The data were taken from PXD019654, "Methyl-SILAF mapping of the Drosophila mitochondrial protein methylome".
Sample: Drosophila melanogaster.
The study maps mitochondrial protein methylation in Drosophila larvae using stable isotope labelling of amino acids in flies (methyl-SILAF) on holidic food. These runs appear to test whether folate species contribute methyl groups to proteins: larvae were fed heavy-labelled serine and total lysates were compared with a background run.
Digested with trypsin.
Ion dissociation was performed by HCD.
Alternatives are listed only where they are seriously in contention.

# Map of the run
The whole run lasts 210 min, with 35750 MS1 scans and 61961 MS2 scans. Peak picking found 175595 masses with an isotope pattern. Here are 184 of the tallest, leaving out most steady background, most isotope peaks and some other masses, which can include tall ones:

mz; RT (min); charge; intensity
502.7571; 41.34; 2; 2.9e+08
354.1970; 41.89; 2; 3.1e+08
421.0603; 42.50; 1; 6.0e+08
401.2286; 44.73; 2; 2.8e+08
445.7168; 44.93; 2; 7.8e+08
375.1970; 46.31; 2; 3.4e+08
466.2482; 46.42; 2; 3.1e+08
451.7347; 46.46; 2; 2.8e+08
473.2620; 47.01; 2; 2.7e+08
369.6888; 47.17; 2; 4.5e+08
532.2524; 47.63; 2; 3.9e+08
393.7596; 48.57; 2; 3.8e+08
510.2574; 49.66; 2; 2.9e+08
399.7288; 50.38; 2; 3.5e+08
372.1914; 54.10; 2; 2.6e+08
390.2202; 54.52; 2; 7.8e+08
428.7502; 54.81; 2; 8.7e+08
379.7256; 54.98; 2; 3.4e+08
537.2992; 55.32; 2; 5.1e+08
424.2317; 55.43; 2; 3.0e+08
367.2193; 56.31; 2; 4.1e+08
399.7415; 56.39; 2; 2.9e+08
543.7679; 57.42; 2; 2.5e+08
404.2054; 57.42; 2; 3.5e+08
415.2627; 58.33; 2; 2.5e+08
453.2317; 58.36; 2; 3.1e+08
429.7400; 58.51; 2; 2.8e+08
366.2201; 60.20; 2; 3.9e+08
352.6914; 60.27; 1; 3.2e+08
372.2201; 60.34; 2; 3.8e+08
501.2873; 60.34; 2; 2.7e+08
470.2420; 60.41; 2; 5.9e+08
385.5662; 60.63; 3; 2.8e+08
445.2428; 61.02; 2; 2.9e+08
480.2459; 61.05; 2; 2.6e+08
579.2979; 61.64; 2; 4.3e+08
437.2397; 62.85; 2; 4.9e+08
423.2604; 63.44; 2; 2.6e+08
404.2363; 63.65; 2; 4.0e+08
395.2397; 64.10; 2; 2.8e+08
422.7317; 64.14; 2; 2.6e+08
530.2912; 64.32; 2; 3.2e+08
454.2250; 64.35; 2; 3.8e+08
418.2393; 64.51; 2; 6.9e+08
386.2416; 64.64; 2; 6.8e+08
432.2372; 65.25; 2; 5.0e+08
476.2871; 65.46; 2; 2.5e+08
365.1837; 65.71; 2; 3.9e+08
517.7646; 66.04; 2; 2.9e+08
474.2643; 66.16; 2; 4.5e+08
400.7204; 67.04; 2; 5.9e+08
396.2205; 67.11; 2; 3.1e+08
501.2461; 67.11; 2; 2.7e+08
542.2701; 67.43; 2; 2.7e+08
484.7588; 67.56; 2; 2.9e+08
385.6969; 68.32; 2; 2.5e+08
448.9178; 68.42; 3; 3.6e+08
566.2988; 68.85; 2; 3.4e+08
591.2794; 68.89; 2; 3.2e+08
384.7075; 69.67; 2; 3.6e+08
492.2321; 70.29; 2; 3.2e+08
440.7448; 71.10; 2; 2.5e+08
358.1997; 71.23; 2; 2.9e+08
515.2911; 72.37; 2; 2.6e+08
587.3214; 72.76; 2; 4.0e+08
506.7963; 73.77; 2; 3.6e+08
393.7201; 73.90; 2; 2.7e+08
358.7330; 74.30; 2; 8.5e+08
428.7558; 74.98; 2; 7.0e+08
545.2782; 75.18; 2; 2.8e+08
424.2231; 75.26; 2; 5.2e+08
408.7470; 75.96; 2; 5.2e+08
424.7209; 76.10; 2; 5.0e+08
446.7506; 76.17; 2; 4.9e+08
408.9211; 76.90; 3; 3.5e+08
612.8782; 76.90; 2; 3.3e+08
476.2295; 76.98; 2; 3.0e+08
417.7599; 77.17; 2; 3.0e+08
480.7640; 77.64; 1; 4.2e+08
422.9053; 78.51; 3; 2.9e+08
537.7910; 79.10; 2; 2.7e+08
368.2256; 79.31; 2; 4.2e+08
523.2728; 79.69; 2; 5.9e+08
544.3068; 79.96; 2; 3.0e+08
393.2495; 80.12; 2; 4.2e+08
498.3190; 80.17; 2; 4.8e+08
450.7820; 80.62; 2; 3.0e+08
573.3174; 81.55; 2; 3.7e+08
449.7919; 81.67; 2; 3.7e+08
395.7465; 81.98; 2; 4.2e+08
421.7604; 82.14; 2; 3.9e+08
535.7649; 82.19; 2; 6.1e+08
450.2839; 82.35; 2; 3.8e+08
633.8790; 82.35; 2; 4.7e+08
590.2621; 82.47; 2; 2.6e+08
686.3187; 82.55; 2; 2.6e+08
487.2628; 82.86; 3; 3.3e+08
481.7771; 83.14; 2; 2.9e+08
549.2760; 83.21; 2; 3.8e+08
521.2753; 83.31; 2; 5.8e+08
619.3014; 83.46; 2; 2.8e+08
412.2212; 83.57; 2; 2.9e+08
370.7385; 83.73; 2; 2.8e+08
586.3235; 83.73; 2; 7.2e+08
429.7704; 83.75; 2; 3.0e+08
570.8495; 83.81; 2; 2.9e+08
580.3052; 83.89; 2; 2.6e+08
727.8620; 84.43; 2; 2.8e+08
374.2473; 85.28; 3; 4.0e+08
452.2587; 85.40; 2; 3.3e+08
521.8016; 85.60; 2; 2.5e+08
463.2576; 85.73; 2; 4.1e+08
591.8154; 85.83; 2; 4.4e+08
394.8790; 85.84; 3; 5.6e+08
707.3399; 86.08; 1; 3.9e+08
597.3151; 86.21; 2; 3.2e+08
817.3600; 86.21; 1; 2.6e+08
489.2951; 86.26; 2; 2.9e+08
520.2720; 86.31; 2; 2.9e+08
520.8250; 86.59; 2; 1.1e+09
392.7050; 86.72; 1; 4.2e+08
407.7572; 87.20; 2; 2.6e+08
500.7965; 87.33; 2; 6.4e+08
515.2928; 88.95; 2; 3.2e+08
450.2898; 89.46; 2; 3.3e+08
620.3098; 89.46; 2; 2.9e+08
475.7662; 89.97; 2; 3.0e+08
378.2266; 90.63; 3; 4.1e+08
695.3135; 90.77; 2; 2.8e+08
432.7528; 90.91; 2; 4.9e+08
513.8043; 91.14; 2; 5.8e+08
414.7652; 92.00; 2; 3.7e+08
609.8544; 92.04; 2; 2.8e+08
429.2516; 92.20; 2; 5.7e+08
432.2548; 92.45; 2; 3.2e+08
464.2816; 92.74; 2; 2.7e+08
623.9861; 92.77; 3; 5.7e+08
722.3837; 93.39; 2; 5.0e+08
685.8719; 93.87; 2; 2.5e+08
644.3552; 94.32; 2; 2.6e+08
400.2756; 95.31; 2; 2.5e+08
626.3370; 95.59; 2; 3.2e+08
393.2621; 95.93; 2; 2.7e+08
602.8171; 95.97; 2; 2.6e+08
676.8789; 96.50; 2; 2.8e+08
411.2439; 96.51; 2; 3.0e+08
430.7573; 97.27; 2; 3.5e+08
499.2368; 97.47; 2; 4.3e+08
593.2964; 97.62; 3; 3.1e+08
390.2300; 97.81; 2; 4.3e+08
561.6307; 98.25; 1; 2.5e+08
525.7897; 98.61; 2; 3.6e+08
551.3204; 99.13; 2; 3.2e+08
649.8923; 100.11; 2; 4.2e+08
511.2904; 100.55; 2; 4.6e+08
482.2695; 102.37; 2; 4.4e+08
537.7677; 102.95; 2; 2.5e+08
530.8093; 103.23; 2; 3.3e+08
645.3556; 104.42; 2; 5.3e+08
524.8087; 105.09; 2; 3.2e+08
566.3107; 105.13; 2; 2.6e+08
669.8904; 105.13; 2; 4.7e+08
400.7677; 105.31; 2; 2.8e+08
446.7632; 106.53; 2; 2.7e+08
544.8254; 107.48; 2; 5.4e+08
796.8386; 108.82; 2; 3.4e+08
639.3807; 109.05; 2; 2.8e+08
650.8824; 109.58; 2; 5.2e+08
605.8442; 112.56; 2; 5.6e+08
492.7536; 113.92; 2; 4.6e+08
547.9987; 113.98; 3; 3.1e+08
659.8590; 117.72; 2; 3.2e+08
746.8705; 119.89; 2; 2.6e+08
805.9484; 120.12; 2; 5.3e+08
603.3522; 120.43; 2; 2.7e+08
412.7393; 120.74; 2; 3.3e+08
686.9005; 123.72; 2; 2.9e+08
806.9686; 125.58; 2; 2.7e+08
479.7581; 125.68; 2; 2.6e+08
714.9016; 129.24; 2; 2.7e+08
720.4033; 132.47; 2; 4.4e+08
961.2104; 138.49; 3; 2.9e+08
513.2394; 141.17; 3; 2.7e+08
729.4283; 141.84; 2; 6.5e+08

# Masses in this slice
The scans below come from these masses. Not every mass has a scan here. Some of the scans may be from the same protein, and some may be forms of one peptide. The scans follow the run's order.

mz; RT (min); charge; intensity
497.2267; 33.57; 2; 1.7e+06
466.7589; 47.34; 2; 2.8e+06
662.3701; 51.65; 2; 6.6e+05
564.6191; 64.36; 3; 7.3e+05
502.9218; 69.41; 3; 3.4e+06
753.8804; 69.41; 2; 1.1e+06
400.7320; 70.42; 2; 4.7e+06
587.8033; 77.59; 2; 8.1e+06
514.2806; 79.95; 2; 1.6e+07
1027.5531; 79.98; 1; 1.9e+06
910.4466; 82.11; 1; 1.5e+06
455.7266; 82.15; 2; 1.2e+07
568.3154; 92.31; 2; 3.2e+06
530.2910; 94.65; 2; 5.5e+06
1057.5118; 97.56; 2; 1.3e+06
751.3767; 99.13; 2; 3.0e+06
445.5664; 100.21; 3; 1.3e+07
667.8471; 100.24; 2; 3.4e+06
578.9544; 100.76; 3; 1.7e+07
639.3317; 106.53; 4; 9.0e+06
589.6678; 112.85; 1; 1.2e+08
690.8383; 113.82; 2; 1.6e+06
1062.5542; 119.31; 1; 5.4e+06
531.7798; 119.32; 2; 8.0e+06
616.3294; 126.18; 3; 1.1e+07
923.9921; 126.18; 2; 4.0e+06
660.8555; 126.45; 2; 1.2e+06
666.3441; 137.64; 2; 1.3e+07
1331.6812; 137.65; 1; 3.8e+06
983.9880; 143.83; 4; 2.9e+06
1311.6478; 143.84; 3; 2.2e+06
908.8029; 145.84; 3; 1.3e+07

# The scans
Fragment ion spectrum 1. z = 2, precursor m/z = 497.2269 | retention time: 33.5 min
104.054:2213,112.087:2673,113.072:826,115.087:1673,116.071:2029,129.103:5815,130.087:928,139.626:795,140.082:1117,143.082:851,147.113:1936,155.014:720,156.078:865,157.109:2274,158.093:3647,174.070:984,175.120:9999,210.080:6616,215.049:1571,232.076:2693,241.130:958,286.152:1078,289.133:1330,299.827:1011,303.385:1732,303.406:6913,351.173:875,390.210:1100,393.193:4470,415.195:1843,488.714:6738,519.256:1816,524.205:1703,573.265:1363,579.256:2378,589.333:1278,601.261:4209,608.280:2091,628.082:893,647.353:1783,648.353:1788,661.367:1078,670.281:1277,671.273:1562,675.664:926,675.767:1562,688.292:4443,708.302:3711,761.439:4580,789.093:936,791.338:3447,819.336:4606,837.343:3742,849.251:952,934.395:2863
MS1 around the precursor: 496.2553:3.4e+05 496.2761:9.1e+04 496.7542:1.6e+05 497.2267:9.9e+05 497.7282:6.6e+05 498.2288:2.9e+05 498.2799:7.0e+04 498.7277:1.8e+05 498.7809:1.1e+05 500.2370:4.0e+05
Peak annotations: 175.12: y1 +R, 393.19: y3 +SM, 579.26: y5 +GE, 708.30: y6 +E, 837.34: y7 +E, 286.15: b2 +RE, 415.20: b3 +E, 601.26: b5 +GE, 688.29: b6 +S, 819.34: b7 +M, 157.11: y1-H2O, 158.09: y1-NH3, 289.13: y2-NH3, 670.28: b6-H2O, 671.27: b6-NH3, 573.27: a5, 791.34: a7, 488.71: p-NH3++, 104.05: immonium M, 112.09: immonium R-NH3
Leading candidate: REEGESMR
ID confidence: 99%
Close rivals: none in contention
Protein: Large ribosomal subunit protein mL46 (mRpL46, Q9W086)

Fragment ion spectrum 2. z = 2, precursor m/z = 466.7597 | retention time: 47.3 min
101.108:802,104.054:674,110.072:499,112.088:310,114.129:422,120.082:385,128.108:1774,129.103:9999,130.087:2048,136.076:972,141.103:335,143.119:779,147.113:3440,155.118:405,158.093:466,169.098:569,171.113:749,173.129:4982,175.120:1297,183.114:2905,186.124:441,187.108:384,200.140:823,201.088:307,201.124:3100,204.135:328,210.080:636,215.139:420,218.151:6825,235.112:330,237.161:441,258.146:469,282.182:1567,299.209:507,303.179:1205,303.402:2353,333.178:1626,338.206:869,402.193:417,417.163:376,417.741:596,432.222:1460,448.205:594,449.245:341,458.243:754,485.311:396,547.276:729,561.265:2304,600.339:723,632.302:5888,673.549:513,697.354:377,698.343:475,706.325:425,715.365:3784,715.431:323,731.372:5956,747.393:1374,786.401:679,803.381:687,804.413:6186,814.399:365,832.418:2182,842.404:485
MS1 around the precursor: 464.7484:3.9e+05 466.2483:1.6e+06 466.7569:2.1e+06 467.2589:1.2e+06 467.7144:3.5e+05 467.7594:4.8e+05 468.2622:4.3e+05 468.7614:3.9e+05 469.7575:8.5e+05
Peak annotations: 147.11: y1 +K, 218.15: y2 +A, 333.18: y3 +D, 448.21: y4 +D, 547.28: y5 +V, 747.39: y7 +LS, 804.41: y8 +G, 186.12: b2 +KG, 299.21: b3 +L, 485.31: b5 +SV, 600.34: b6 +D, 715.37: b7 +D, 786.40: b8 +A, 129.10: y1-H2O, 130.09: y1-NH3, 200.14: y2-H2O, 201.12: y2-NH3, 169.10: b2-NH3, 282.18: b3-NH3, 697.35: b7-H2O, 698.34: b7-NH3, 101.11: a1, 458.24: p-NH3++, 258.15: int. GLS, 417.16: int. SVDD
Leading candidate: KGLSVDDAK
ID confidence: 99%
Close rivals: none in contention
Protein: Acyl-CoA binding protein 5 (Acbp5, Q9VSP9)
Apparently also in the isolation window: VTVAEEGAR (2+, m/z 466.25): 175.12: y1, 303.18: y3, 432.22: y4, 561.27: y5, 632.30: y6, 731.37: y7, 832.42: y8

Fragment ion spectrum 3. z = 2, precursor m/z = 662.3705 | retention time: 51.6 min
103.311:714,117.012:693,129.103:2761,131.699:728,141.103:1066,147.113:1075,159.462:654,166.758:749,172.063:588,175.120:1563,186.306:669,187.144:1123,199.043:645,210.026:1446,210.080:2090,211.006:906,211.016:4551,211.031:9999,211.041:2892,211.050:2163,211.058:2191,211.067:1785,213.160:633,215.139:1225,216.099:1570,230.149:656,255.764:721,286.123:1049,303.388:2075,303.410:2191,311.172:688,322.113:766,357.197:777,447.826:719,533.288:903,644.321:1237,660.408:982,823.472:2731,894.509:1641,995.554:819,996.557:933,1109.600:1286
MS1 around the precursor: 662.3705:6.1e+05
Peak annotations: 147.11: y1 +K, 660.41: y6, 823.47: y7 +Y, 894.51: y8 +A, 995.55: y9 +T, 1109.60: y10 +N, 215.14: b2 +LT, 129.10: y1-H2O, 311.17: b3-H2O, 187.14: a2, 996.56: y9 isotope
Leading candidate: LTNTAYAQSVKK
ID confidence: 99%
Close rivals: none in contention
Protein: Large ribosomal subunit protein mL46 (mRpL46, Q9W086)

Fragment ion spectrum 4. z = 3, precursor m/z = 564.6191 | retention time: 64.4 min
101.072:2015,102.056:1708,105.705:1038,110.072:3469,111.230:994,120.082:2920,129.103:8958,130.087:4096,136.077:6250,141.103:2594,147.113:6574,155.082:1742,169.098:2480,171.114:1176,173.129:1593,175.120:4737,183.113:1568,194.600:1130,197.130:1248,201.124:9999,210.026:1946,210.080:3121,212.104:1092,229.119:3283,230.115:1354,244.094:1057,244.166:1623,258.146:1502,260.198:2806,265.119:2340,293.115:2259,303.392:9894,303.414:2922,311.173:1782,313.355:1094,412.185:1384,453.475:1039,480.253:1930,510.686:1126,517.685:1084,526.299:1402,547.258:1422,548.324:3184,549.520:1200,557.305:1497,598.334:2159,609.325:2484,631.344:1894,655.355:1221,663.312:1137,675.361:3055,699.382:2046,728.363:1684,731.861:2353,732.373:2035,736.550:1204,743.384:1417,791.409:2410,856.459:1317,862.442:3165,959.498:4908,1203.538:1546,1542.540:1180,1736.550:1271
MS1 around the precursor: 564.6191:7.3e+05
Peak annotations: 147.11: y1 +K, 260.20: y2 +L, 526.30: y4 +HE, 728.36: y6 +SD, 856.46: y7 +K, 731.86: y12++, 229.12: b2 +VE, 129.10: y1-H2O, 130.09: y1-NH3, 201.12: a2, 102.06: immonium E, 110.07: immonium H, 136.08: immonium Y
Leading candidate: VEYENSLKSDHELK picked at isotope +1
ID confidence: 90%
Close rivals: none in contention
Protein: Large ribosomal subunit protein mL46 (mRpL46, Q9W086)

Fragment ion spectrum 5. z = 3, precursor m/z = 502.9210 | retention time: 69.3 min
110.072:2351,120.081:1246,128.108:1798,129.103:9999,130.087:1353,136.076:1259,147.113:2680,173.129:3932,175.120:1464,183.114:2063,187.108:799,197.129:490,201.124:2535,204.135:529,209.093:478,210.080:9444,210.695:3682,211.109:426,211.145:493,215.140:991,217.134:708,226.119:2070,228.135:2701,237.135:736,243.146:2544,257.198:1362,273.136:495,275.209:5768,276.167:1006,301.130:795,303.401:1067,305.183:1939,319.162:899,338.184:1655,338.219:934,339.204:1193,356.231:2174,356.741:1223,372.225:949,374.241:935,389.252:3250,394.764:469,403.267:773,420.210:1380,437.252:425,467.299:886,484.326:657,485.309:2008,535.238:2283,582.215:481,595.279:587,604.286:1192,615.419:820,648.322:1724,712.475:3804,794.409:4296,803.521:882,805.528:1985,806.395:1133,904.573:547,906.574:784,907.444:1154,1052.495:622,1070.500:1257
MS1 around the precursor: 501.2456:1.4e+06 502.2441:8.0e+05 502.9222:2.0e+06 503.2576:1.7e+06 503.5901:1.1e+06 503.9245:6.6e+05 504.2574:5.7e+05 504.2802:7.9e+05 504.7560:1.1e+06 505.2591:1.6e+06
Peak annotations: 147.11: y1 +K, 305.18: y3 +GT, 420.21: y4 +D, 535.24: y5 +D, 648.32: y6 +L, 806.40: y8 +GT, 907.44: y9 +T, 1070.50: y10 +Y, 604.29: y11++ +H, 201.12: b2 +VT, 437.25: b4 +VH, 129.10: y1-H2O, 130.09: y1-NH3, 1052.50: y10-H2O, 595.28: y11-H2O++, 183.11: b2-H2O, 173.13: a2, 338.18: int. TVH, 110.07: immonium H, 136.08: immonium Y
Leading candidate: VTVHYTGTLDDGTK
ID confidence: 99%
Close rivals: none in contention
Protein: Peptidyl-prolyl cis-trans isomerase Fkbp12 (Fkbp12, P48375)

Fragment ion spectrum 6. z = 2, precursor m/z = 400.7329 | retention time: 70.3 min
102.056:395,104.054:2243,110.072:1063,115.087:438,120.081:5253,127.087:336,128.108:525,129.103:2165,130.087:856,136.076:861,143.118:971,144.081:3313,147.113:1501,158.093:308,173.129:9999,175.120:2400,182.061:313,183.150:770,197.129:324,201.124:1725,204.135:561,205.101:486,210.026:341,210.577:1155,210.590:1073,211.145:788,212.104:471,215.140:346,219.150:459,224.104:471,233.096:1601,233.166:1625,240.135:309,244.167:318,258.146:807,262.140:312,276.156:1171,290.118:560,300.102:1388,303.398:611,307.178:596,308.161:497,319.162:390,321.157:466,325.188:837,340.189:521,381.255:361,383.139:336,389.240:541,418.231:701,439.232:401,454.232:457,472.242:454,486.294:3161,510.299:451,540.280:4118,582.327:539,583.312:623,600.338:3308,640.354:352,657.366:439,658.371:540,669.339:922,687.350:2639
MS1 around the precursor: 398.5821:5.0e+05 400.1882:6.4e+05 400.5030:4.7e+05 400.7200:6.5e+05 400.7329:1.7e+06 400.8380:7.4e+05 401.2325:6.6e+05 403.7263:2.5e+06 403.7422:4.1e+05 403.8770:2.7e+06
Peak annotations: 147.11: y1 +K, 276.16: y2 +E, 389.24: y3 +L, 486.29: y4 +P, 600.34: y5 +N, 201.12: b2 +SL, 129.10: y1-H2O, 130.09: y1-NH3, 258.15: y2-H2O, 582.33: y5-H2O, 583.31: y5-NH3, 173.13: a2, 325.19: int. LNP, 340.19: int. PLE, 454.23: int. NPLE, 102.06: immonium E
Leading candidate: SLNPLEK
ID confidence: 99%
Close rivals: none in contention
Protein: Large ribosomal subunit protein mL46 (mRpL46, Q9W086)

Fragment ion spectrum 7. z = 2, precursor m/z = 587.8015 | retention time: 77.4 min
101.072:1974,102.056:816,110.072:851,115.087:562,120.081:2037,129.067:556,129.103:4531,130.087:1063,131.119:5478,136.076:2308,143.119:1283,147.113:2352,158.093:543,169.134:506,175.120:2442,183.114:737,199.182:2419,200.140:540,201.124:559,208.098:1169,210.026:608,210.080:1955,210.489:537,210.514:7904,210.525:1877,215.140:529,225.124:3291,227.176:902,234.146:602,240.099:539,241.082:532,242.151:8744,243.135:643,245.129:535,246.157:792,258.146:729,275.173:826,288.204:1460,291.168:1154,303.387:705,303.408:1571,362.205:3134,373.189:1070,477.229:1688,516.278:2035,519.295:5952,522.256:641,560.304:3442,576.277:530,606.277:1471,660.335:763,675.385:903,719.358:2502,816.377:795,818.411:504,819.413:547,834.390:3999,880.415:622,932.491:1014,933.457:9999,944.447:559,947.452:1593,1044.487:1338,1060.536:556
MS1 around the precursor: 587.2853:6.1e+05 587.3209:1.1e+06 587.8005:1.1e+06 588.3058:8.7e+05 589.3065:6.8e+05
Peak annotations: 147.11: y1 +K, 234.15: y2 +S, 291.17: y3 +G, 362.21: y4 +A, 477.23: y5 +D, 606.28: y6 +E, 719.36: y7 +L, 834.39: y8 +D, 933.46: y9 +V, 242.15: b2 +IQ, 129.10: y1-H2O, 130.09: y1-NH3, 816.38: y8-H2O, 1044.49: y10-NH3, 522.26: y10-H2O++, 225.12: b2-NH3, 101.07: immonium Q, 102.06: immonium E
Leading candidate: IQVDLEDAGSK
ID confidence: 99%
Close rivals: none in contention
Protein: Large ribosomal subunit protein mL46 (mRpL46, Q9W086)

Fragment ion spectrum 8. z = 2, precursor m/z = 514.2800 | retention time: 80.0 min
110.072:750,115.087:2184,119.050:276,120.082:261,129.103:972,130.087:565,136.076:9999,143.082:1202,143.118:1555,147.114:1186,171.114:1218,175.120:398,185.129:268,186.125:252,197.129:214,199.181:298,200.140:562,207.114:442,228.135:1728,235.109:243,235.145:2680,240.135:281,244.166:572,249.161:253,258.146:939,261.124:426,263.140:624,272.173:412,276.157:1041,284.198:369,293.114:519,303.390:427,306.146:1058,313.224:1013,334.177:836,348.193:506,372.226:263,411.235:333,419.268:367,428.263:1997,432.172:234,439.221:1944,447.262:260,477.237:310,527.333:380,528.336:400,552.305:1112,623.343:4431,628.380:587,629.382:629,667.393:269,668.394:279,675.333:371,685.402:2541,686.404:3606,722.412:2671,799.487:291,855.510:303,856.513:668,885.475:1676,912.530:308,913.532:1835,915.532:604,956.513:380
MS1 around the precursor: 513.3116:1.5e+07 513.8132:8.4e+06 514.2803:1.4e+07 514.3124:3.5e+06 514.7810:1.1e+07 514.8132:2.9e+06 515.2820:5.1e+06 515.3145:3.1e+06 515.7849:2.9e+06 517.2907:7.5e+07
Peak annotations: 147.11: y1 +K, 276.16: y2 +E, 439.22: y3 +Y, 552.31: y4 +L, 623.34: y5 +A, 722.41: y6 +V, 885.48: y7 +Y, 956.51: y8 +A, 143.08: b2 +AA, 306.15: b3 +Y, 129.10: y1-H2O, 130.09: y1-NH3, 258.15: y2-H2O, 115.09: a2, 143.12: int. VA-CO, 171.11: int. VA, 185.13: int. AL, 207.11: int. AY-CO, 235.11: int. AY, 235.15: int. YV-CO, 263.14: int. YV, 284.20: int. VAL, 293.11: int. YE, 334.18: int. AYV, 348.19: int. ALY, 447.26: int. YVAL, 477.24: int. ALYE, 136.08: immonium Y
Leading candidate: AAYVALYEK
ID confidence: 99%
Close rivals: none in contention
Protein: Acyl-CoA binding protein 5 (Acbp5, Q9VSP9)

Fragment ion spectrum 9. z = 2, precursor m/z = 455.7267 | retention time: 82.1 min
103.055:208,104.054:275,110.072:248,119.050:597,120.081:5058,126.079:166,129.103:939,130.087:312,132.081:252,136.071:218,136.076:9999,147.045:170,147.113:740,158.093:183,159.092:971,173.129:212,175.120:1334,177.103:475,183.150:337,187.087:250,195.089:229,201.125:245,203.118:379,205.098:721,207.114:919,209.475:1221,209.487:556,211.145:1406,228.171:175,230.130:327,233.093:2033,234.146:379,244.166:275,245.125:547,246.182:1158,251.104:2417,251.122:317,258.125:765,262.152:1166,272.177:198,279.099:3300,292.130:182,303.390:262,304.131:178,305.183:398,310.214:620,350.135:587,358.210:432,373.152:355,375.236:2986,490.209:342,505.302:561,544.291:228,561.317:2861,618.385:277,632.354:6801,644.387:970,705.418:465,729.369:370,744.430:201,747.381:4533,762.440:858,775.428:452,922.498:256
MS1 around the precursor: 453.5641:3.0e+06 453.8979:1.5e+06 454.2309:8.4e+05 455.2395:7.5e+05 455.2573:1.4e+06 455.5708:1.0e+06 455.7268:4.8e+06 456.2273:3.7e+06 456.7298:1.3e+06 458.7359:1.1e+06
Peak annotations: 175.12: y1 +R, 262.15: y2 +S, 375.24: y3 +L, 561.32: y4 +W, 632.35: y5 +A, 747.38: y6 +D, 279.10: b2 +YD, 350.14: b3 +A, 158.09: y1-NH3, 245.13: y2-NH3, 358.21: y3-NH3, 544.29: y4-NH3, 729.37: y6-H2O, 251.10: a2, 173.13: int. LS-CO, 201.13: int. LS, 230.13: int. AW-CO, 258.13: int. AW, 373.15: int. DAW, 136.08: immonium Y, 159.09: immonium W
Leading candidate: YDAWLSR
ID confidence: 99%
Close rivals: none in contention
Protein: Acyl-CoA binding protein 5 (Acbp5, Q9VSP9)

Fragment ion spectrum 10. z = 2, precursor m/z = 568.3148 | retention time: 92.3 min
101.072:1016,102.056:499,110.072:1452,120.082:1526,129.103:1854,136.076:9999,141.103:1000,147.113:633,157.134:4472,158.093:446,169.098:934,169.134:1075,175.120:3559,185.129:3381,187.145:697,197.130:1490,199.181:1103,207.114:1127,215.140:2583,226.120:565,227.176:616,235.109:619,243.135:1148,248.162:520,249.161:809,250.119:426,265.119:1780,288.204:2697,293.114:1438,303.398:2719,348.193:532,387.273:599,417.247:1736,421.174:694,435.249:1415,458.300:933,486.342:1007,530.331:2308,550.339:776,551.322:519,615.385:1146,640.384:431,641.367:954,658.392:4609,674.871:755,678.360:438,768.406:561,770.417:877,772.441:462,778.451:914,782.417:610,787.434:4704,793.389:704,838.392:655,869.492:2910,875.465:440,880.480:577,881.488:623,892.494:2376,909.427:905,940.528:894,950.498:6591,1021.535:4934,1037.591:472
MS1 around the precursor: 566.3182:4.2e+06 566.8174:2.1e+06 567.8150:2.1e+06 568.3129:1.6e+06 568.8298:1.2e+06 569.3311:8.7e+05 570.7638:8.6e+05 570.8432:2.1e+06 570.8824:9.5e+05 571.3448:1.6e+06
Peak annotations: 175.12: y1 +R, 288.20: y2 +L, 417.25: y3 +E, 530.33: y4 +I, 658.39: y5 +Q, 787.43: y6 +E, 950.50: y7 +Y, 1021.54: y8 +A, 185.13: b2 +IA, 348.19: b3 +Y, 158.09: y1-NH3, 640.38: y5-H2O, 641.37: y5-NH3, 157.13: a2, 207.11: int. AY-CO, 215.14: int. IE-CO, 235.11: int. AY, 243.14: int. IE, 265.12: int. YE-CO, 293.11: int. YE, 421.17: int. YEQ, 101.07: immonium Q, 102.06: immonium E, 136.08: immonium Y
Leading candidate: IAYEQIELR picked at isotope +1
ID confidence: 99%
Close rivals: none in contention
Protein: Acyl-coenzyme A oxidase 1 (Acox1, Q7KML2)

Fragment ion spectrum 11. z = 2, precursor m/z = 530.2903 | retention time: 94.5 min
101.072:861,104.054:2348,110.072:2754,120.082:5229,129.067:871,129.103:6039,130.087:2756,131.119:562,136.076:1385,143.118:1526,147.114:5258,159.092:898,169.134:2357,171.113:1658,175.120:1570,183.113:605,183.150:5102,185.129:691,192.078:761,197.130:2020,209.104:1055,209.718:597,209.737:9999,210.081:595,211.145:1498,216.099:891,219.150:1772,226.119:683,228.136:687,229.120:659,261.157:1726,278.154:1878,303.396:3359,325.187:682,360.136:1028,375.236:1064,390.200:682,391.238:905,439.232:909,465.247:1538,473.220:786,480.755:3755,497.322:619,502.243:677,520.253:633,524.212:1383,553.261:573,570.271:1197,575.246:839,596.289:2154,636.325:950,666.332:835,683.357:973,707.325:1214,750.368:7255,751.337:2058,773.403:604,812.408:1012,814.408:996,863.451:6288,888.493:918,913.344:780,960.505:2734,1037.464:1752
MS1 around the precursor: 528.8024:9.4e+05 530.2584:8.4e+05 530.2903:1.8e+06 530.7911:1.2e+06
Peak annotations: 147.11: y1 +K, 278.15: y2 +M, 391.24: y3 +L, 636.33: y5 +NM, 750.37: y6 +N, 863.45: y7 +L, 960.51: y8 +P, 480.76: y8++, 197.13: b2 +VP, 129.10: y1-H2O, 130.09: y1-NH3, 169.13: a2, 325.19: int. PLN, 360.14: int. NNM, 439.23: int. PLNN, 473.22: int. LNNM, 570.27: int. PLNNM, 683.36: int. PLNNML, 104.05: immonium M
Leading candidate: VPLNNMLMK
ID confidence: 99%
Close rivals: none in contention
Protein: Acyl-coenzyme A oxidase 1 (Acox1, Q7KML2)

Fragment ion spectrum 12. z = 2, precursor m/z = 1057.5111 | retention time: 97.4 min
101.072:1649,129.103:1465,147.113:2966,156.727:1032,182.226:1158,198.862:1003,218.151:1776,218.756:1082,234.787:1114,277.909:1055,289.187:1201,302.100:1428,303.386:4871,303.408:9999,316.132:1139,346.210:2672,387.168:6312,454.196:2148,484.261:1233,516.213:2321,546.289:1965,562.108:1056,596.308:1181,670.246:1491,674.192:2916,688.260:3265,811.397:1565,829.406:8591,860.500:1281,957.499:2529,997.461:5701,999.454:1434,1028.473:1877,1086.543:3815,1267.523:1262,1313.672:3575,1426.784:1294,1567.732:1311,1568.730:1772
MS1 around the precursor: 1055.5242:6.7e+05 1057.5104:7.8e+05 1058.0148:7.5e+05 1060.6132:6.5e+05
Peak annotations: 147.11: y1 +K, 218.15: y2 +A, 289.19: y3 +A, 346.21: y4 +G, 546.29: y6 +AE, 829.41: y9 +PAD, 957.50: y10 +K, 1086.54: y11 +E, 1313.67: y13 +NI, 387.17: b3 +(-17.03)-QFQ, 516.21: b4 +E, 688.26: b6 +GD, 1028.47: b9 +INI, 1568.73: b14, 129.10: y1-H2O, 811.40: y9-H2O, 670.25: b6-H2O, 302.10: int. EGD, 101.07: immonium Q
Leading candidate: (-17.03)-QFQEGDINIEKPADAEGAAK
ID confidence: 99%
Close rivals: none in contention
Protein: Acyl-CoA binding protein 5 (Acbp5, Q9VSP9)

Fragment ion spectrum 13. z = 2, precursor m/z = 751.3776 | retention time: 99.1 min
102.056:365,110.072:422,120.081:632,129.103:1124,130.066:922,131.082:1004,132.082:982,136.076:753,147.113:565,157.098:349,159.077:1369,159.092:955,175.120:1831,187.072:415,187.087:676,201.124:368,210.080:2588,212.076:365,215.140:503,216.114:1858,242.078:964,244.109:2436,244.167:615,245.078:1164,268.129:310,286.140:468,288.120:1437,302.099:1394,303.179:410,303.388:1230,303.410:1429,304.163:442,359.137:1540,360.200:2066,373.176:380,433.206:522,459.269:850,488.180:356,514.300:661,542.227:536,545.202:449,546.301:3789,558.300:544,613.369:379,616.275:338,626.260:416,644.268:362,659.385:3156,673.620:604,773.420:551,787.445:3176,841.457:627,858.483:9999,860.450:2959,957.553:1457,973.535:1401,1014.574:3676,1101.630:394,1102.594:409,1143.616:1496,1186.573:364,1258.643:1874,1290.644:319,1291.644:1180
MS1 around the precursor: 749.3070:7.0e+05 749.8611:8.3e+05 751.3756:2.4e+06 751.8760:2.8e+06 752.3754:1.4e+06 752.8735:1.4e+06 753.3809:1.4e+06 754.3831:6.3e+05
Peak annotations: 175.12: y1 +R, 303.18: y2 +Q, 360.20: y3 +G, 459.27: y4 +V, 546.30: y5 +S, 659.39: y6 +L, 787.45: y7 +Q, 858.48: y8 +A, 957.55: y9 +V, 1014.57: y10 +G, 1143.62: y11 +E, 1258.64: y12 +D, 244.11: b2 +GW, 359.14: b3 +D, 488.18: b4 +E, 545.20: b5 +G, 644.27: b6 +V, 841.46: y8-NH3, 626.26: b6-H2O, 216.11: a2, 616.28: a6, 129.10: int. GV-CO, 157.10: int. GV, 159.08: int. EG-CO, 187.07: int. EG, 201.12: int. LS, 245.08: int. DE, 268.13: int. EGV-H2O, 286.14: int. EGV, 302.10: int. DEG, 102.06: immonium E, 159.09: immonium W
Leading candidate: GWDEGVAQLSVGQR
ID confidence: 99%
Close rivals: none in contention
Protein: Peptidyl-prolyl cis-trans isomerase Fkbp12 (Fkbp12, P48375)

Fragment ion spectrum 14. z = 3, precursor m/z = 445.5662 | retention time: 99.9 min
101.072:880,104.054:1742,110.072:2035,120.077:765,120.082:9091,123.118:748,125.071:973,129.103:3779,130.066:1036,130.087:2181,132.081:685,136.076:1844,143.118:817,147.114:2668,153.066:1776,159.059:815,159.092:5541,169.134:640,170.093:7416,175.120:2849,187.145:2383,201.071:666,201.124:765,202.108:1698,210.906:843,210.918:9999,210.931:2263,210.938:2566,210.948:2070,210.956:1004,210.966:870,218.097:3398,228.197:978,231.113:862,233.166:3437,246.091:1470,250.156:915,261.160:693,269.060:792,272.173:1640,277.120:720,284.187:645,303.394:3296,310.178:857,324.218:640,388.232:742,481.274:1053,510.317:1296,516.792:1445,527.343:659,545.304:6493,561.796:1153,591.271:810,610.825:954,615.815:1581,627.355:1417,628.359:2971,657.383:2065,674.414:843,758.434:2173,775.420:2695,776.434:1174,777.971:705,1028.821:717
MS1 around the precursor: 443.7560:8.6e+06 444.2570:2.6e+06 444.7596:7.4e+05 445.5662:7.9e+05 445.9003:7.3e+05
Peak annotations: 175.12: y1 +R, 272.17: y2 +P, 527.34: y4 +VR, 674.41: y5 +F, 388.23: y6++ +T, 481.27: y7++ +W, 516.79: y8++ +A, 545.30: y9++ +G, 610.83: y10++ +M, 246.09: b2 +NM, 510.32: y4-NH3, 657.38: y5-NH3, 758.43: y6-NH3, 218.10: a2, 104.05: immonium M, 120.08: immonium F, 159.09: immonium W
Leading candidate: NMGAWTFVRPR
ID confidence: 99%
Close rivals: none in contention
Protein: Probable 2-oxoadipate dehydrogenase complex component E1 homolog (Oadh, Q9VA02)

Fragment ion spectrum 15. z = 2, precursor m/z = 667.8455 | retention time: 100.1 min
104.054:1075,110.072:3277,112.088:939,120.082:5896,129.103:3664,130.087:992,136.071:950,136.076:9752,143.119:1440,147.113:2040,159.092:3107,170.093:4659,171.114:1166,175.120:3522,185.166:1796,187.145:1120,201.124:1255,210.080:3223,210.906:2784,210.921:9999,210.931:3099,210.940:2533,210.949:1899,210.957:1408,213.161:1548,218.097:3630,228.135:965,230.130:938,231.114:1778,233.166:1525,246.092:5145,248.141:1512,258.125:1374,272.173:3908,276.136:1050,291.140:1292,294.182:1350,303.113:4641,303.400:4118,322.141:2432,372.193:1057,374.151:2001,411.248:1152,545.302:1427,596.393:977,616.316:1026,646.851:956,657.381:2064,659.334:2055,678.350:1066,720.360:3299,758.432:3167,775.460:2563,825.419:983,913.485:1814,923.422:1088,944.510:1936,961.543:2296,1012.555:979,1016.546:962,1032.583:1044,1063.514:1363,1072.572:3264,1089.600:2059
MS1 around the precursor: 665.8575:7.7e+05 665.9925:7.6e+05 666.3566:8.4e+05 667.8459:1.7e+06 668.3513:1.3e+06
The same neutral mass as scan 14, in a different charge state and at about the same time. Shared peaks include that scan's b2, y1, y2 and y9++.
Peak annotations: 175.12: y1 +R, 272.17: y2 +P, 775.46: y6, 961.54: y7 +W, 1032.58: y8 +A, 1089.60: y9 +G, 545.30: y9++, 246.09: b2 +NM, 303.11: b3 +G, 374.15: b4 +A, 1063.51: b9, 411.25: y3-NH3, 657.38: y5-NH3, 758.43: y6-NH3, 944.51: y7-NH3, 1072.57: y9-NH3, 218.10: a2, 659.33: p-NH3++, 104.05: immonium M, 112.09: immonium R-NH3, 120.08: immonium F, 159.09: immonium W
Leading candidate: NMGAWTFVRPR
ID confidence: 99%
Close rivals: none in contention
Protein: Probable 2-oxoadipate dehydrogenase complex component E1 homolog (Oadh, Q9VA02)

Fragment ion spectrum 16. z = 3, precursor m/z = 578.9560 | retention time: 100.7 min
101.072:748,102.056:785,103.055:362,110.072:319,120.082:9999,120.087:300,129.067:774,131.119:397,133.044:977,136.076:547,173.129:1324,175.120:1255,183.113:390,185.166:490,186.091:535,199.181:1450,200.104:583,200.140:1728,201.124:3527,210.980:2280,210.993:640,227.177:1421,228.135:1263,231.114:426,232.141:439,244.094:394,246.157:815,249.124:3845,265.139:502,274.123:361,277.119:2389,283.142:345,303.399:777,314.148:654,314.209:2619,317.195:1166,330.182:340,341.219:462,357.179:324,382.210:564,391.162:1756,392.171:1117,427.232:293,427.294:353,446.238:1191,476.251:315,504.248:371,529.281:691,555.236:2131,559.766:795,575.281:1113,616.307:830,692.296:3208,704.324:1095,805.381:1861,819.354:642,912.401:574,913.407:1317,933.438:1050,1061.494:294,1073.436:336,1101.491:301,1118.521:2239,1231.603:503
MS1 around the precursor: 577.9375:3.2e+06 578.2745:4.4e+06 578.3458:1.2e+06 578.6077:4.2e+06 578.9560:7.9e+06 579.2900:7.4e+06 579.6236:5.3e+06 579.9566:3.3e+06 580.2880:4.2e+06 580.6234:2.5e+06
Peak annotations: 175.12: y1 +R, 232.14: y2 +G, 392.17: y3 +C(+57.02), 555.24: y4 +Y, 692.30: y5 +H, 805.38: y6 +L, 933.44: y7 +Q, 1061.49: y8 +Q, 1118.52: y9 +G, 559.77: y9++, 1231.60: y10 +I, 616.31: y10++, 277.12: b2 +FE, 391.16: b3 +N, 504.25: b4 +L, 1101.49: y9-NH3, 249.12: a2, 476.25: a4, 199.18: int. LI-CO, 200.14: int. NL-CO, 227.18: int. LI, 228.14: int. NL, 244.09: int. EN, 314.15: int. GQQ, 341.22: int. NLI, 357.18: int. ENL, 427.23: int. IGQQ, 101.07: immonium Q, 102.06: immonium E, 110.07: immonium H, 120.08: immonium F, 133.04: immonium C(cam), 136.08: immonium Y
Leading candidate: FENLIGQQLHYC(+57.02)GR
ID confidence: 99%
Close rivals: none in contention
Protein: Probable 2-oxoadipate dehydrogenase complex component E1 homolog (Oadh, Q9VA02)

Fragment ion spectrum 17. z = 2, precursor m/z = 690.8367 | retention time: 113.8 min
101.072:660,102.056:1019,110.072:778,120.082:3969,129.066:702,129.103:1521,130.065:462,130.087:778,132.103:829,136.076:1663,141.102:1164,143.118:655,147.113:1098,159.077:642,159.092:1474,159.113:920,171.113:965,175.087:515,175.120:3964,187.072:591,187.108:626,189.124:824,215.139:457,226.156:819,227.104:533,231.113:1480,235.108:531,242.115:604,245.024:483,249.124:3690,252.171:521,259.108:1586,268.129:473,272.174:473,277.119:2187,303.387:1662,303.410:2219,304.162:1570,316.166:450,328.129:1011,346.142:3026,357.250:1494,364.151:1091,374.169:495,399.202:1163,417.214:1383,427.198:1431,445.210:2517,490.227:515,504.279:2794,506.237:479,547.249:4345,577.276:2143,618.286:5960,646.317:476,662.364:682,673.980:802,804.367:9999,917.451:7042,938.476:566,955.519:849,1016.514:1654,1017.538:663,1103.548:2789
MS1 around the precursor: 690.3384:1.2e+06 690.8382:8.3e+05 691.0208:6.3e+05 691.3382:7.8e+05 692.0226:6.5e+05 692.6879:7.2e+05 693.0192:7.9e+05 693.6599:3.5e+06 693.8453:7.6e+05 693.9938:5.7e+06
Peak annotations: 175.12: y1 +R, 304.16: y2 +E, 490.23: y4 +GE, 547.25: y5 +G, 618.29: y6 +A, 804.37: y7 +W, 917.45: y8 +L, 1016.51: y9 +V, 1103.55: y10 +S, 277.12: b2 +EF, 364.15: b3 +S, 259.11: b2-H2O, 346.14: b3-H2O, 445.21: b4-H2O, 102.06: a1, 249.12: a2, 101.07: int. AG-CO, 129.07: int. AG, 159.08: int. GE-CO, 159.11: int. SV-CO, 187.07: int. GE, 187.11: int. SV, 235.11: int. FS, 120.08: immonium F, 159.09: immonium W
Leading candidate: EFSVLWAGGEER picked at isotope +1
ID confidence: 99%
Close rivals: none in contention
Protein: Acyl-coenzyme A oxidase 1 (Acox1, Q7KML2)

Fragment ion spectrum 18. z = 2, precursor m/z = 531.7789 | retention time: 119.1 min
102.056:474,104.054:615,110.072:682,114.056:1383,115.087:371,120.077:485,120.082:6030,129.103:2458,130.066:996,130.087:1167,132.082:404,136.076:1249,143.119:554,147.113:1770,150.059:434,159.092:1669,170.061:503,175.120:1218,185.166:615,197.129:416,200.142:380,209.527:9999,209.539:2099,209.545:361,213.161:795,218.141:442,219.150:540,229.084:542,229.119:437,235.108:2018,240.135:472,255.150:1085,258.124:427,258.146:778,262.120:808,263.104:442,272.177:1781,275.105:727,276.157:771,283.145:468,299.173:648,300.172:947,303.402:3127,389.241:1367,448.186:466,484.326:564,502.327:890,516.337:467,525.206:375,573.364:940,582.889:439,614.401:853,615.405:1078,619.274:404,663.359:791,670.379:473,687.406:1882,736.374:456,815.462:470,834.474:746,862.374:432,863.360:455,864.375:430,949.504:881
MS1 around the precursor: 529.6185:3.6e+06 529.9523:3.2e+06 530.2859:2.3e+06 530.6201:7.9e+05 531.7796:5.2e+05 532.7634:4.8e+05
Peak annotations: 147.11: y1 +K, 276.16: y2 +E, 389.24: y3 +L, 502.33: y4 +I, 573.36: y5 +A, 687.41: y6 +N, 834.47: y7 +F, 949.50: y8 +D, 114.06: b1 +(+42.01)-A, 229.08: b2 +D, 129.10: y1-H2O, 130.09: y1-NH3, 258.15: y2-H2O, 670.38: y6-NH3, 299.17: int. NAI, 448.19: int. DFNA, 102.06: immonium E, 120.08: immonium F
Leading candidate: (+42.01)-ADFNAILEK
ID confidence: 99%
Close rivals: none in contention
Protein: Acyl-CoA binding protein 5 (Acbp5, Q9VSP9)

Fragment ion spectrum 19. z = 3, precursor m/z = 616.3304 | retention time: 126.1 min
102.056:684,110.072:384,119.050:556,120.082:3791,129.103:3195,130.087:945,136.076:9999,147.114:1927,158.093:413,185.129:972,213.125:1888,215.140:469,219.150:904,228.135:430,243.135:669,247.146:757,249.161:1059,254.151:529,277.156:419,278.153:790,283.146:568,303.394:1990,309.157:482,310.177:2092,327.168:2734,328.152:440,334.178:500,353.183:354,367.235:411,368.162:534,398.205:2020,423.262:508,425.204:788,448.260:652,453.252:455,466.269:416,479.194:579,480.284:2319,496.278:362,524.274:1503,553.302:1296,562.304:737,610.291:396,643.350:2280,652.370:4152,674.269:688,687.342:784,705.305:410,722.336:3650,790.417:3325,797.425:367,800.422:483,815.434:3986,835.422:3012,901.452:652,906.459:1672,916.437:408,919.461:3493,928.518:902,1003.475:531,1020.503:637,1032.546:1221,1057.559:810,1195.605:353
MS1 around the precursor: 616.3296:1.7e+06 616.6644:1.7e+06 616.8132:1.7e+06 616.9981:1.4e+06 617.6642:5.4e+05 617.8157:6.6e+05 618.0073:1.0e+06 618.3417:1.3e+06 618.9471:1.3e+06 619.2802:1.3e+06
Peak annotations: 147.11: y1 +K, 310.18: y2 +Y, 423.26: y3 +L, 480.28: y4 +G, 643.35: y5 +Y, 790.42: y6 +F, 919.46: y7 +E, 1032.55: y8 +L, 1195.61: y9 +Y, 553.30: b5, 277.16: b5++, 652.37: b6 +V, 815.43: b7 +Y, 928.52: b8 +L, 1057.56: b9 +E, 129.10: y1-H2O, 130.09: y1-NH3, 901.45: y7-H2O, 797.43: b7-H2O, 215.14: int. LE-CO, 243.14: int. LE, 328.15: int. PTE, 334.18: int. YGL, 368.16: int. FYG, 425.20: int. PPTE, 524.27: int. PPTEV, 687.34: int. PPTEVY, 102.06: immonium E, 120.08: immonium F, 136.08: immonium Y
Leading candidate: KPPTEVYLEFYGLYK
ID confidence: 99%
Close rivals: none in contention
Protein: Acyl-CoA binding protein 5 (Acbp5, Q9VSP9)

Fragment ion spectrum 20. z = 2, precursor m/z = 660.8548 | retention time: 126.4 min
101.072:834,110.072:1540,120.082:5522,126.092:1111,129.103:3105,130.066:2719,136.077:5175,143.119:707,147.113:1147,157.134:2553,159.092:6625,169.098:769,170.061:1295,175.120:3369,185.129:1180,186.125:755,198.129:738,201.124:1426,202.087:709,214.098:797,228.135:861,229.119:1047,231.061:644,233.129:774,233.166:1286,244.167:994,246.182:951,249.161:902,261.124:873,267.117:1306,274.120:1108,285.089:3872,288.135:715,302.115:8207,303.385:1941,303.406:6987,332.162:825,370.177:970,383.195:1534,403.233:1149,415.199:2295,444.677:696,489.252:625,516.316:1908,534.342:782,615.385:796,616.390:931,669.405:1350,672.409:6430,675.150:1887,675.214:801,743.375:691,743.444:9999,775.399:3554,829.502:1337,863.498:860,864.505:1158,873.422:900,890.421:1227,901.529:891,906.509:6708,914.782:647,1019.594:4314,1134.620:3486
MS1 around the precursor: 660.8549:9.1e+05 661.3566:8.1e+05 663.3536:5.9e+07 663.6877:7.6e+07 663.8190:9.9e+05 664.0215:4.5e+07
Peak annotations: 175.12: y1 +R, 403.23: y3 +VE, 516.32: y4 +L, 615.39: y5 +V, 672.41: y6 +G, 743.44: y7 +A, 906.51: y8 +Y, 1019.59: y9 +L, 1134.62: y10 +D, 302.12: b2 +WD, 415.20: b3 +L, 274.12: a2, 201.12: int. DL-CO, 228.14: int. AGV, 229.12: int. DL, 136.08: immonium Y, 159.09: immonium W
Leading candidate: WDLYAGVLVER
ID confidence: 99%
Close rivals: none in contention
Protein: Large ribosomal subunit protein mL46 (mRpL46, Q9W086)

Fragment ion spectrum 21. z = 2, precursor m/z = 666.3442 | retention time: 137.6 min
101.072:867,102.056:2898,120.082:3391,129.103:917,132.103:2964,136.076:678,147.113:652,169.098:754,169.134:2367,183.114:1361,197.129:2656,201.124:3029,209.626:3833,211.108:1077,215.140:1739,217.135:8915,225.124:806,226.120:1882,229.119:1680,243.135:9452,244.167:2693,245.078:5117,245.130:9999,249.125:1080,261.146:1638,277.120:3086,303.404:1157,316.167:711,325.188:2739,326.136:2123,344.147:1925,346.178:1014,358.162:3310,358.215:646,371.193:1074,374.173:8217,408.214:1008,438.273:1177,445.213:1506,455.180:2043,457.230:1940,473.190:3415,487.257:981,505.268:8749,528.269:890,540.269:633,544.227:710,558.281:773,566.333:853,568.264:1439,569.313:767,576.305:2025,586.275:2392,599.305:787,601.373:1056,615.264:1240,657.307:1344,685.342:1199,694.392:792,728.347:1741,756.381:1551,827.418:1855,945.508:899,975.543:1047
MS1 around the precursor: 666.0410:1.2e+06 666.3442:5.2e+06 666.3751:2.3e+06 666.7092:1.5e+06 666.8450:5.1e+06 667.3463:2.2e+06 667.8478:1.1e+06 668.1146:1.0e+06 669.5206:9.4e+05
Peak annotations: 132.10: y1 +L, 261.15: y2 +E, 408.21: y3 +F, 505.27: y4 +P, 576.31: y5 +A, 229.12: b2 +EV, 344.15: b3 +D, 473.19: b4 +E, 586.28: b5 +I, 685.34: b6 +V, 756.38: b7 +A, 827.42: b8 +A, 243.14: y2-H2O, 487.26: y4-H2O, 211.11: b2-H2O, 326.14: b3-H2O, 455.18: b4-H2O, 568.26: b5-H2O, 102.06: a1, 201.12: a2, 558.28: a5, 169.10: int. AP, 217.14: int. PF-CO, 245.08: int. DE, 245.13: int. PF, 249.13: int. FE-CO, 277.12: int. FE, 316.17: int. APF, 358.16: int. DEI, 374.17: int. PFE, 445.21: int. APFE, 457.23: int. VDEI, 120.08: immonium F
Leading candidate: EVDEIVAAPFEL
ID confidence: 99%
Close rivals: none in contention
Protein: Probable 2-oxoadipate dehydrogenase complex component E1 homolog (Oadh, Q9VA02)

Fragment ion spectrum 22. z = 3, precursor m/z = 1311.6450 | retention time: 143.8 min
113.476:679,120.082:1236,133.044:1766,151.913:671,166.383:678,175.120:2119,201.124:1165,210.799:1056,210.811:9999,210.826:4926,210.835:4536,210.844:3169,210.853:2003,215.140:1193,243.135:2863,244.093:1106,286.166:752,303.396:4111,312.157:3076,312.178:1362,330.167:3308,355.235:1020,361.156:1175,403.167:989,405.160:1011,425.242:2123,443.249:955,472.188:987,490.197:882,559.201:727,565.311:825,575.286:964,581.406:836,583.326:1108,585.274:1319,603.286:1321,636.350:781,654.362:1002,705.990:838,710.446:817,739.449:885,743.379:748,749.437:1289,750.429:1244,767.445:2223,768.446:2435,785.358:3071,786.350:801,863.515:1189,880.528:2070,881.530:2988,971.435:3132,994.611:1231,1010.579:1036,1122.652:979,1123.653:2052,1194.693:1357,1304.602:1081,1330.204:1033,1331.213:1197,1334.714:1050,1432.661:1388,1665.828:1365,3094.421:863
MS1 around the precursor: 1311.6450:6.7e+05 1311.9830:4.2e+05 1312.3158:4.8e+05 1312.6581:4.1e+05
Peak annotations: 175.12: y1 +R, 312.18: y2 +H, 785.36: y6, 971.44: y7 +W, 1304.60: y10 +SFV, 1432.66: y11 +Q, 1665.83: y28++, 243.14: b2 +LE, 330.17: b3 +S, 443.25: b4 +L, 603.29: b5 +C(+57.02), 312.16: b3-H2O, 425.24: b4-H2O, 585.27: b5-H2O, 215.14: a2, 575.29: a5, 361.16: int. SLC(+57.02), 405.16: int. C(+57.02)PF, 490.20: int. ESLC(+57.02), 583.33: int. PFPIQ, 120.08: immonium F, 133.04: immonium C(cam)
Leading candidate: LESLC(+57.02)PFPIQELQAQLAQYGN(+0.98)VQSFVWSQEEHR
ID confidence: 35%
Close rivals: LESLC(+57.02)PFPIQELQAQ(+0.98)LAQYGNVQSFVWSQEEHR (prob. 10%); LESLC(+57.02)PFPIQ(+0.98)ELQAQLAQYGNVQSFVWSQEEHR (prob. 10%); LESLC(+57.02)PFPIQELQ(+0.98)AQLAQYGNVQSFVWSQEEHR (prob. 10%)
Protein: Probable 2-oxoadipate dehydrogenase complex component E1 homolog (Oadh, Q9VA02), if the peptide is right

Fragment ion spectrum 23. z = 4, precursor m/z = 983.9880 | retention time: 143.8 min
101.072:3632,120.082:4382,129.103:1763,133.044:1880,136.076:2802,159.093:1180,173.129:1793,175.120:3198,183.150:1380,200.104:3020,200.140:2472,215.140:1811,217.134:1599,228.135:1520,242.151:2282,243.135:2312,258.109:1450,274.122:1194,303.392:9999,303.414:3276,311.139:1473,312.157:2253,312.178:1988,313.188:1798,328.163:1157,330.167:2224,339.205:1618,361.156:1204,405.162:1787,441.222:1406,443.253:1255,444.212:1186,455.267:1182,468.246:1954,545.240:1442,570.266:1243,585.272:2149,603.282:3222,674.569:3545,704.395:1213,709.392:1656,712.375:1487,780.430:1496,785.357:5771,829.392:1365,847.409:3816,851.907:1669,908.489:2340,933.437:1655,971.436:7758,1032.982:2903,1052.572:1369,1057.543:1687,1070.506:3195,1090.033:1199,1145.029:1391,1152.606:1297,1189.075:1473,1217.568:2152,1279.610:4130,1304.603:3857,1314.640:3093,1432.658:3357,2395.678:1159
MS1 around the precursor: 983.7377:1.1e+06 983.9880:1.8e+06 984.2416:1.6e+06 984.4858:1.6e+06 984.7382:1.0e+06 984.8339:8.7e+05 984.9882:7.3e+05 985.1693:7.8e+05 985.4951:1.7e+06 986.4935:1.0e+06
Peak annotations: 175.12: y1 +R, 312.18: y2 +H, 441.22: y3 +E, 570.27: y4 +E, 785.36: y6 +SQ, 971.44: y7 +W, 1070.51: y8 +V, 1217.57: y9 +F, 1304.60: y10 +S, 1432.66: y11 +Q, 851.91: y14++ +GNV, 933.44: y15++ +Y, 1032.98: y17++ +AQ, 1189.08: y20++ +AQL, 243.14: b2 +LE, 330.17: b3 +S, 443.25: b4 +L, 603.28: b5 +C(+57.02), 847.41: b7 +PF, 1057.54: b9 +PI, 1314.64: b11 +QE, 312.16: b3-H2O, 585.27: b5-H2O, 829.39: b7-H2O, 215.14: a2, 200.10: int. QA, 200.14: int. VQ-CO, 228.14: int. VQ, 242.15: int. IQ, 258.11: int. QE, 274.12: int. LC(+57.02), 313.19: int. LQA, 328.16: int. QAQ, 339.21: int. PIQ, 361.16: int. SLC(+57.02), 405.16: int. C(+57.02)PF, 455.27: int. PFPI, 468.25: int. PIQE, 709.39: int. PIQELQ, 101.07: immonium Q, 120.08: immonium F, 133.04: immonium C(cam), 136.08: immonium Y, 159.09: immonium W
Leading candidate: LESLC(+57.02)PFPIQELQAQLAQYGNVQSFVWSQEEHR picked at isotope +1
ID confidence: 98%
Close rivals: none in contention
Protein: Probable 2-oxoadipate dehydrogenase complex component E1 homolog (Oadh, Q9VA02)

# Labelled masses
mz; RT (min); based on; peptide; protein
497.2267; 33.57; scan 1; REEGESMR; mRpL46
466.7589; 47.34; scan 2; KGLSVDDAK; Acbp5
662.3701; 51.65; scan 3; LTNTAYAQSVKK; mRpL46
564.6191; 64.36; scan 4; VEYENSLKSDHELK picked at isotope +1; mRpL46
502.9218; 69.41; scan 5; VTVHYTGTLDDGTK; Fkbp12
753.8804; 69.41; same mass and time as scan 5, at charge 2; VTVHYTGTLDDGTK; Fkbp12
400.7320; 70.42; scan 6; SLNPLEK; mRpL46
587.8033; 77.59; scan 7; IQVDLEDAGSK; mRpL46
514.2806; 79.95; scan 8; AAYVALYEK; Acbp5
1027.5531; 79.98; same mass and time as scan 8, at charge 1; AAYVALYEK; Acbp5
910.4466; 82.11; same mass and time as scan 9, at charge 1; YDAWLSR; Acbp5
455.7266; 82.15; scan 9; YDAWLSR; Acbp5
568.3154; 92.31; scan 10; IAYEQIELR picked at isotope +1; Acox1
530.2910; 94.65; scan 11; VPLNNMLMK; Acox1
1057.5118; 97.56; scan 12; (-17.03)-QFQEGDINIEKPADAEGAAK; Acbp5
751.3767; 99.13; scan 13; GWDEGVAQLSVGQR; Fkbp12
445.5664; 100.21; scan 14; NMGAWTFVRPR; Oadh
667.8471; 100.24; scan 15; NMGAWTFVRPR; Oadh
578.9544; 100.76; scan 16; FENLIGQQLHYC(+57.02)GR; Oadh
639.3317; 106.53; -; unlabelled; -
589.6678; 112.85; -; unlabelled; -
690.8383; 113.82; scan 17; EFSVLWAGGEER picked at isotope +1; Acox1
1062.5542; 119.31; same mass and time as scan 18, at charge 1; (+42.01)-ADFNAILEK; Acbp5
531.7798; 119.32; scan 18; (+42.01)-ADFNAILEK; Acbp5
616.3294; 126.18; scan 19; KPPTEVYLEFYGLYK; Acbp5
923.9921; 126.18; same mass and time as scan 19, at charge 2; KPPTEVYLEFYGLYK; Acbp5
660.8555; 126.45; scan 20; WDLYAGVLVER; mRpL46
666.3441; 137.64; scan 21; EVDEIVAAPFEL; Oadh
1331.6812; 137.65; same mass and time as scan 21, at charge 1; EVDEIVAAPFEL; Oadh
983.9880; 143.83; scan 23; LESLC(+57.02)PFPIQELQAQLAQYGNVQSFVWSQEEHR picked at isotope +1; Oadh
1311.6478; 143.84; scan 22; LESLC(+57.02)PFPIQELQAQLAQYGN(+0.98)VQSFVWSQEEHR (only a guess); Oadh, if the peptide is right
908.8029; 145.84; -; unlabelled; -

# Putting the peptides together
- Scans 1, 3, 4, 6, 7 and 20: 6 peptides of Large ribosomal subunit protein mL46 (mRpL46, Q9W086). These scans cover residues 26-36, 43-49, 58-71, 87-97, 161-168 and 244-255 of its 258 residues.
- Scans 2, 8, 9, 12, 18 and 19: 6 peptides of Acyl-CoA binding protein 5 (Acbp5, Q9VSP9). These scans cover residues 2-10 and 17-76 of its 82 residues.
- Scans 5 and 13: 2 peptides of Peptidyl-prolyl cis-trans isomerase Fkbp12 (Fkbp12, P48375). These scans cover residues 23-36 and 59-72 of its 108 residues.
- Scans 10, 11 and 17: 3 peptides of Acyl-coenzyme A oxidase 1 (Acox1, Q7KML2). These scans cover residues 23-34, 260-268 and 501-509 of its 669 residues.
- Scans 14, 15, 16, 21 and 23: 4 peptides of Probable 2-oxoadipate dehydrogenase complex component E1 homolog (Oadh, Q9VA02). These scans cover residues 834-891 and 908-919 of its 919 residues. Scan 22 may belong here too.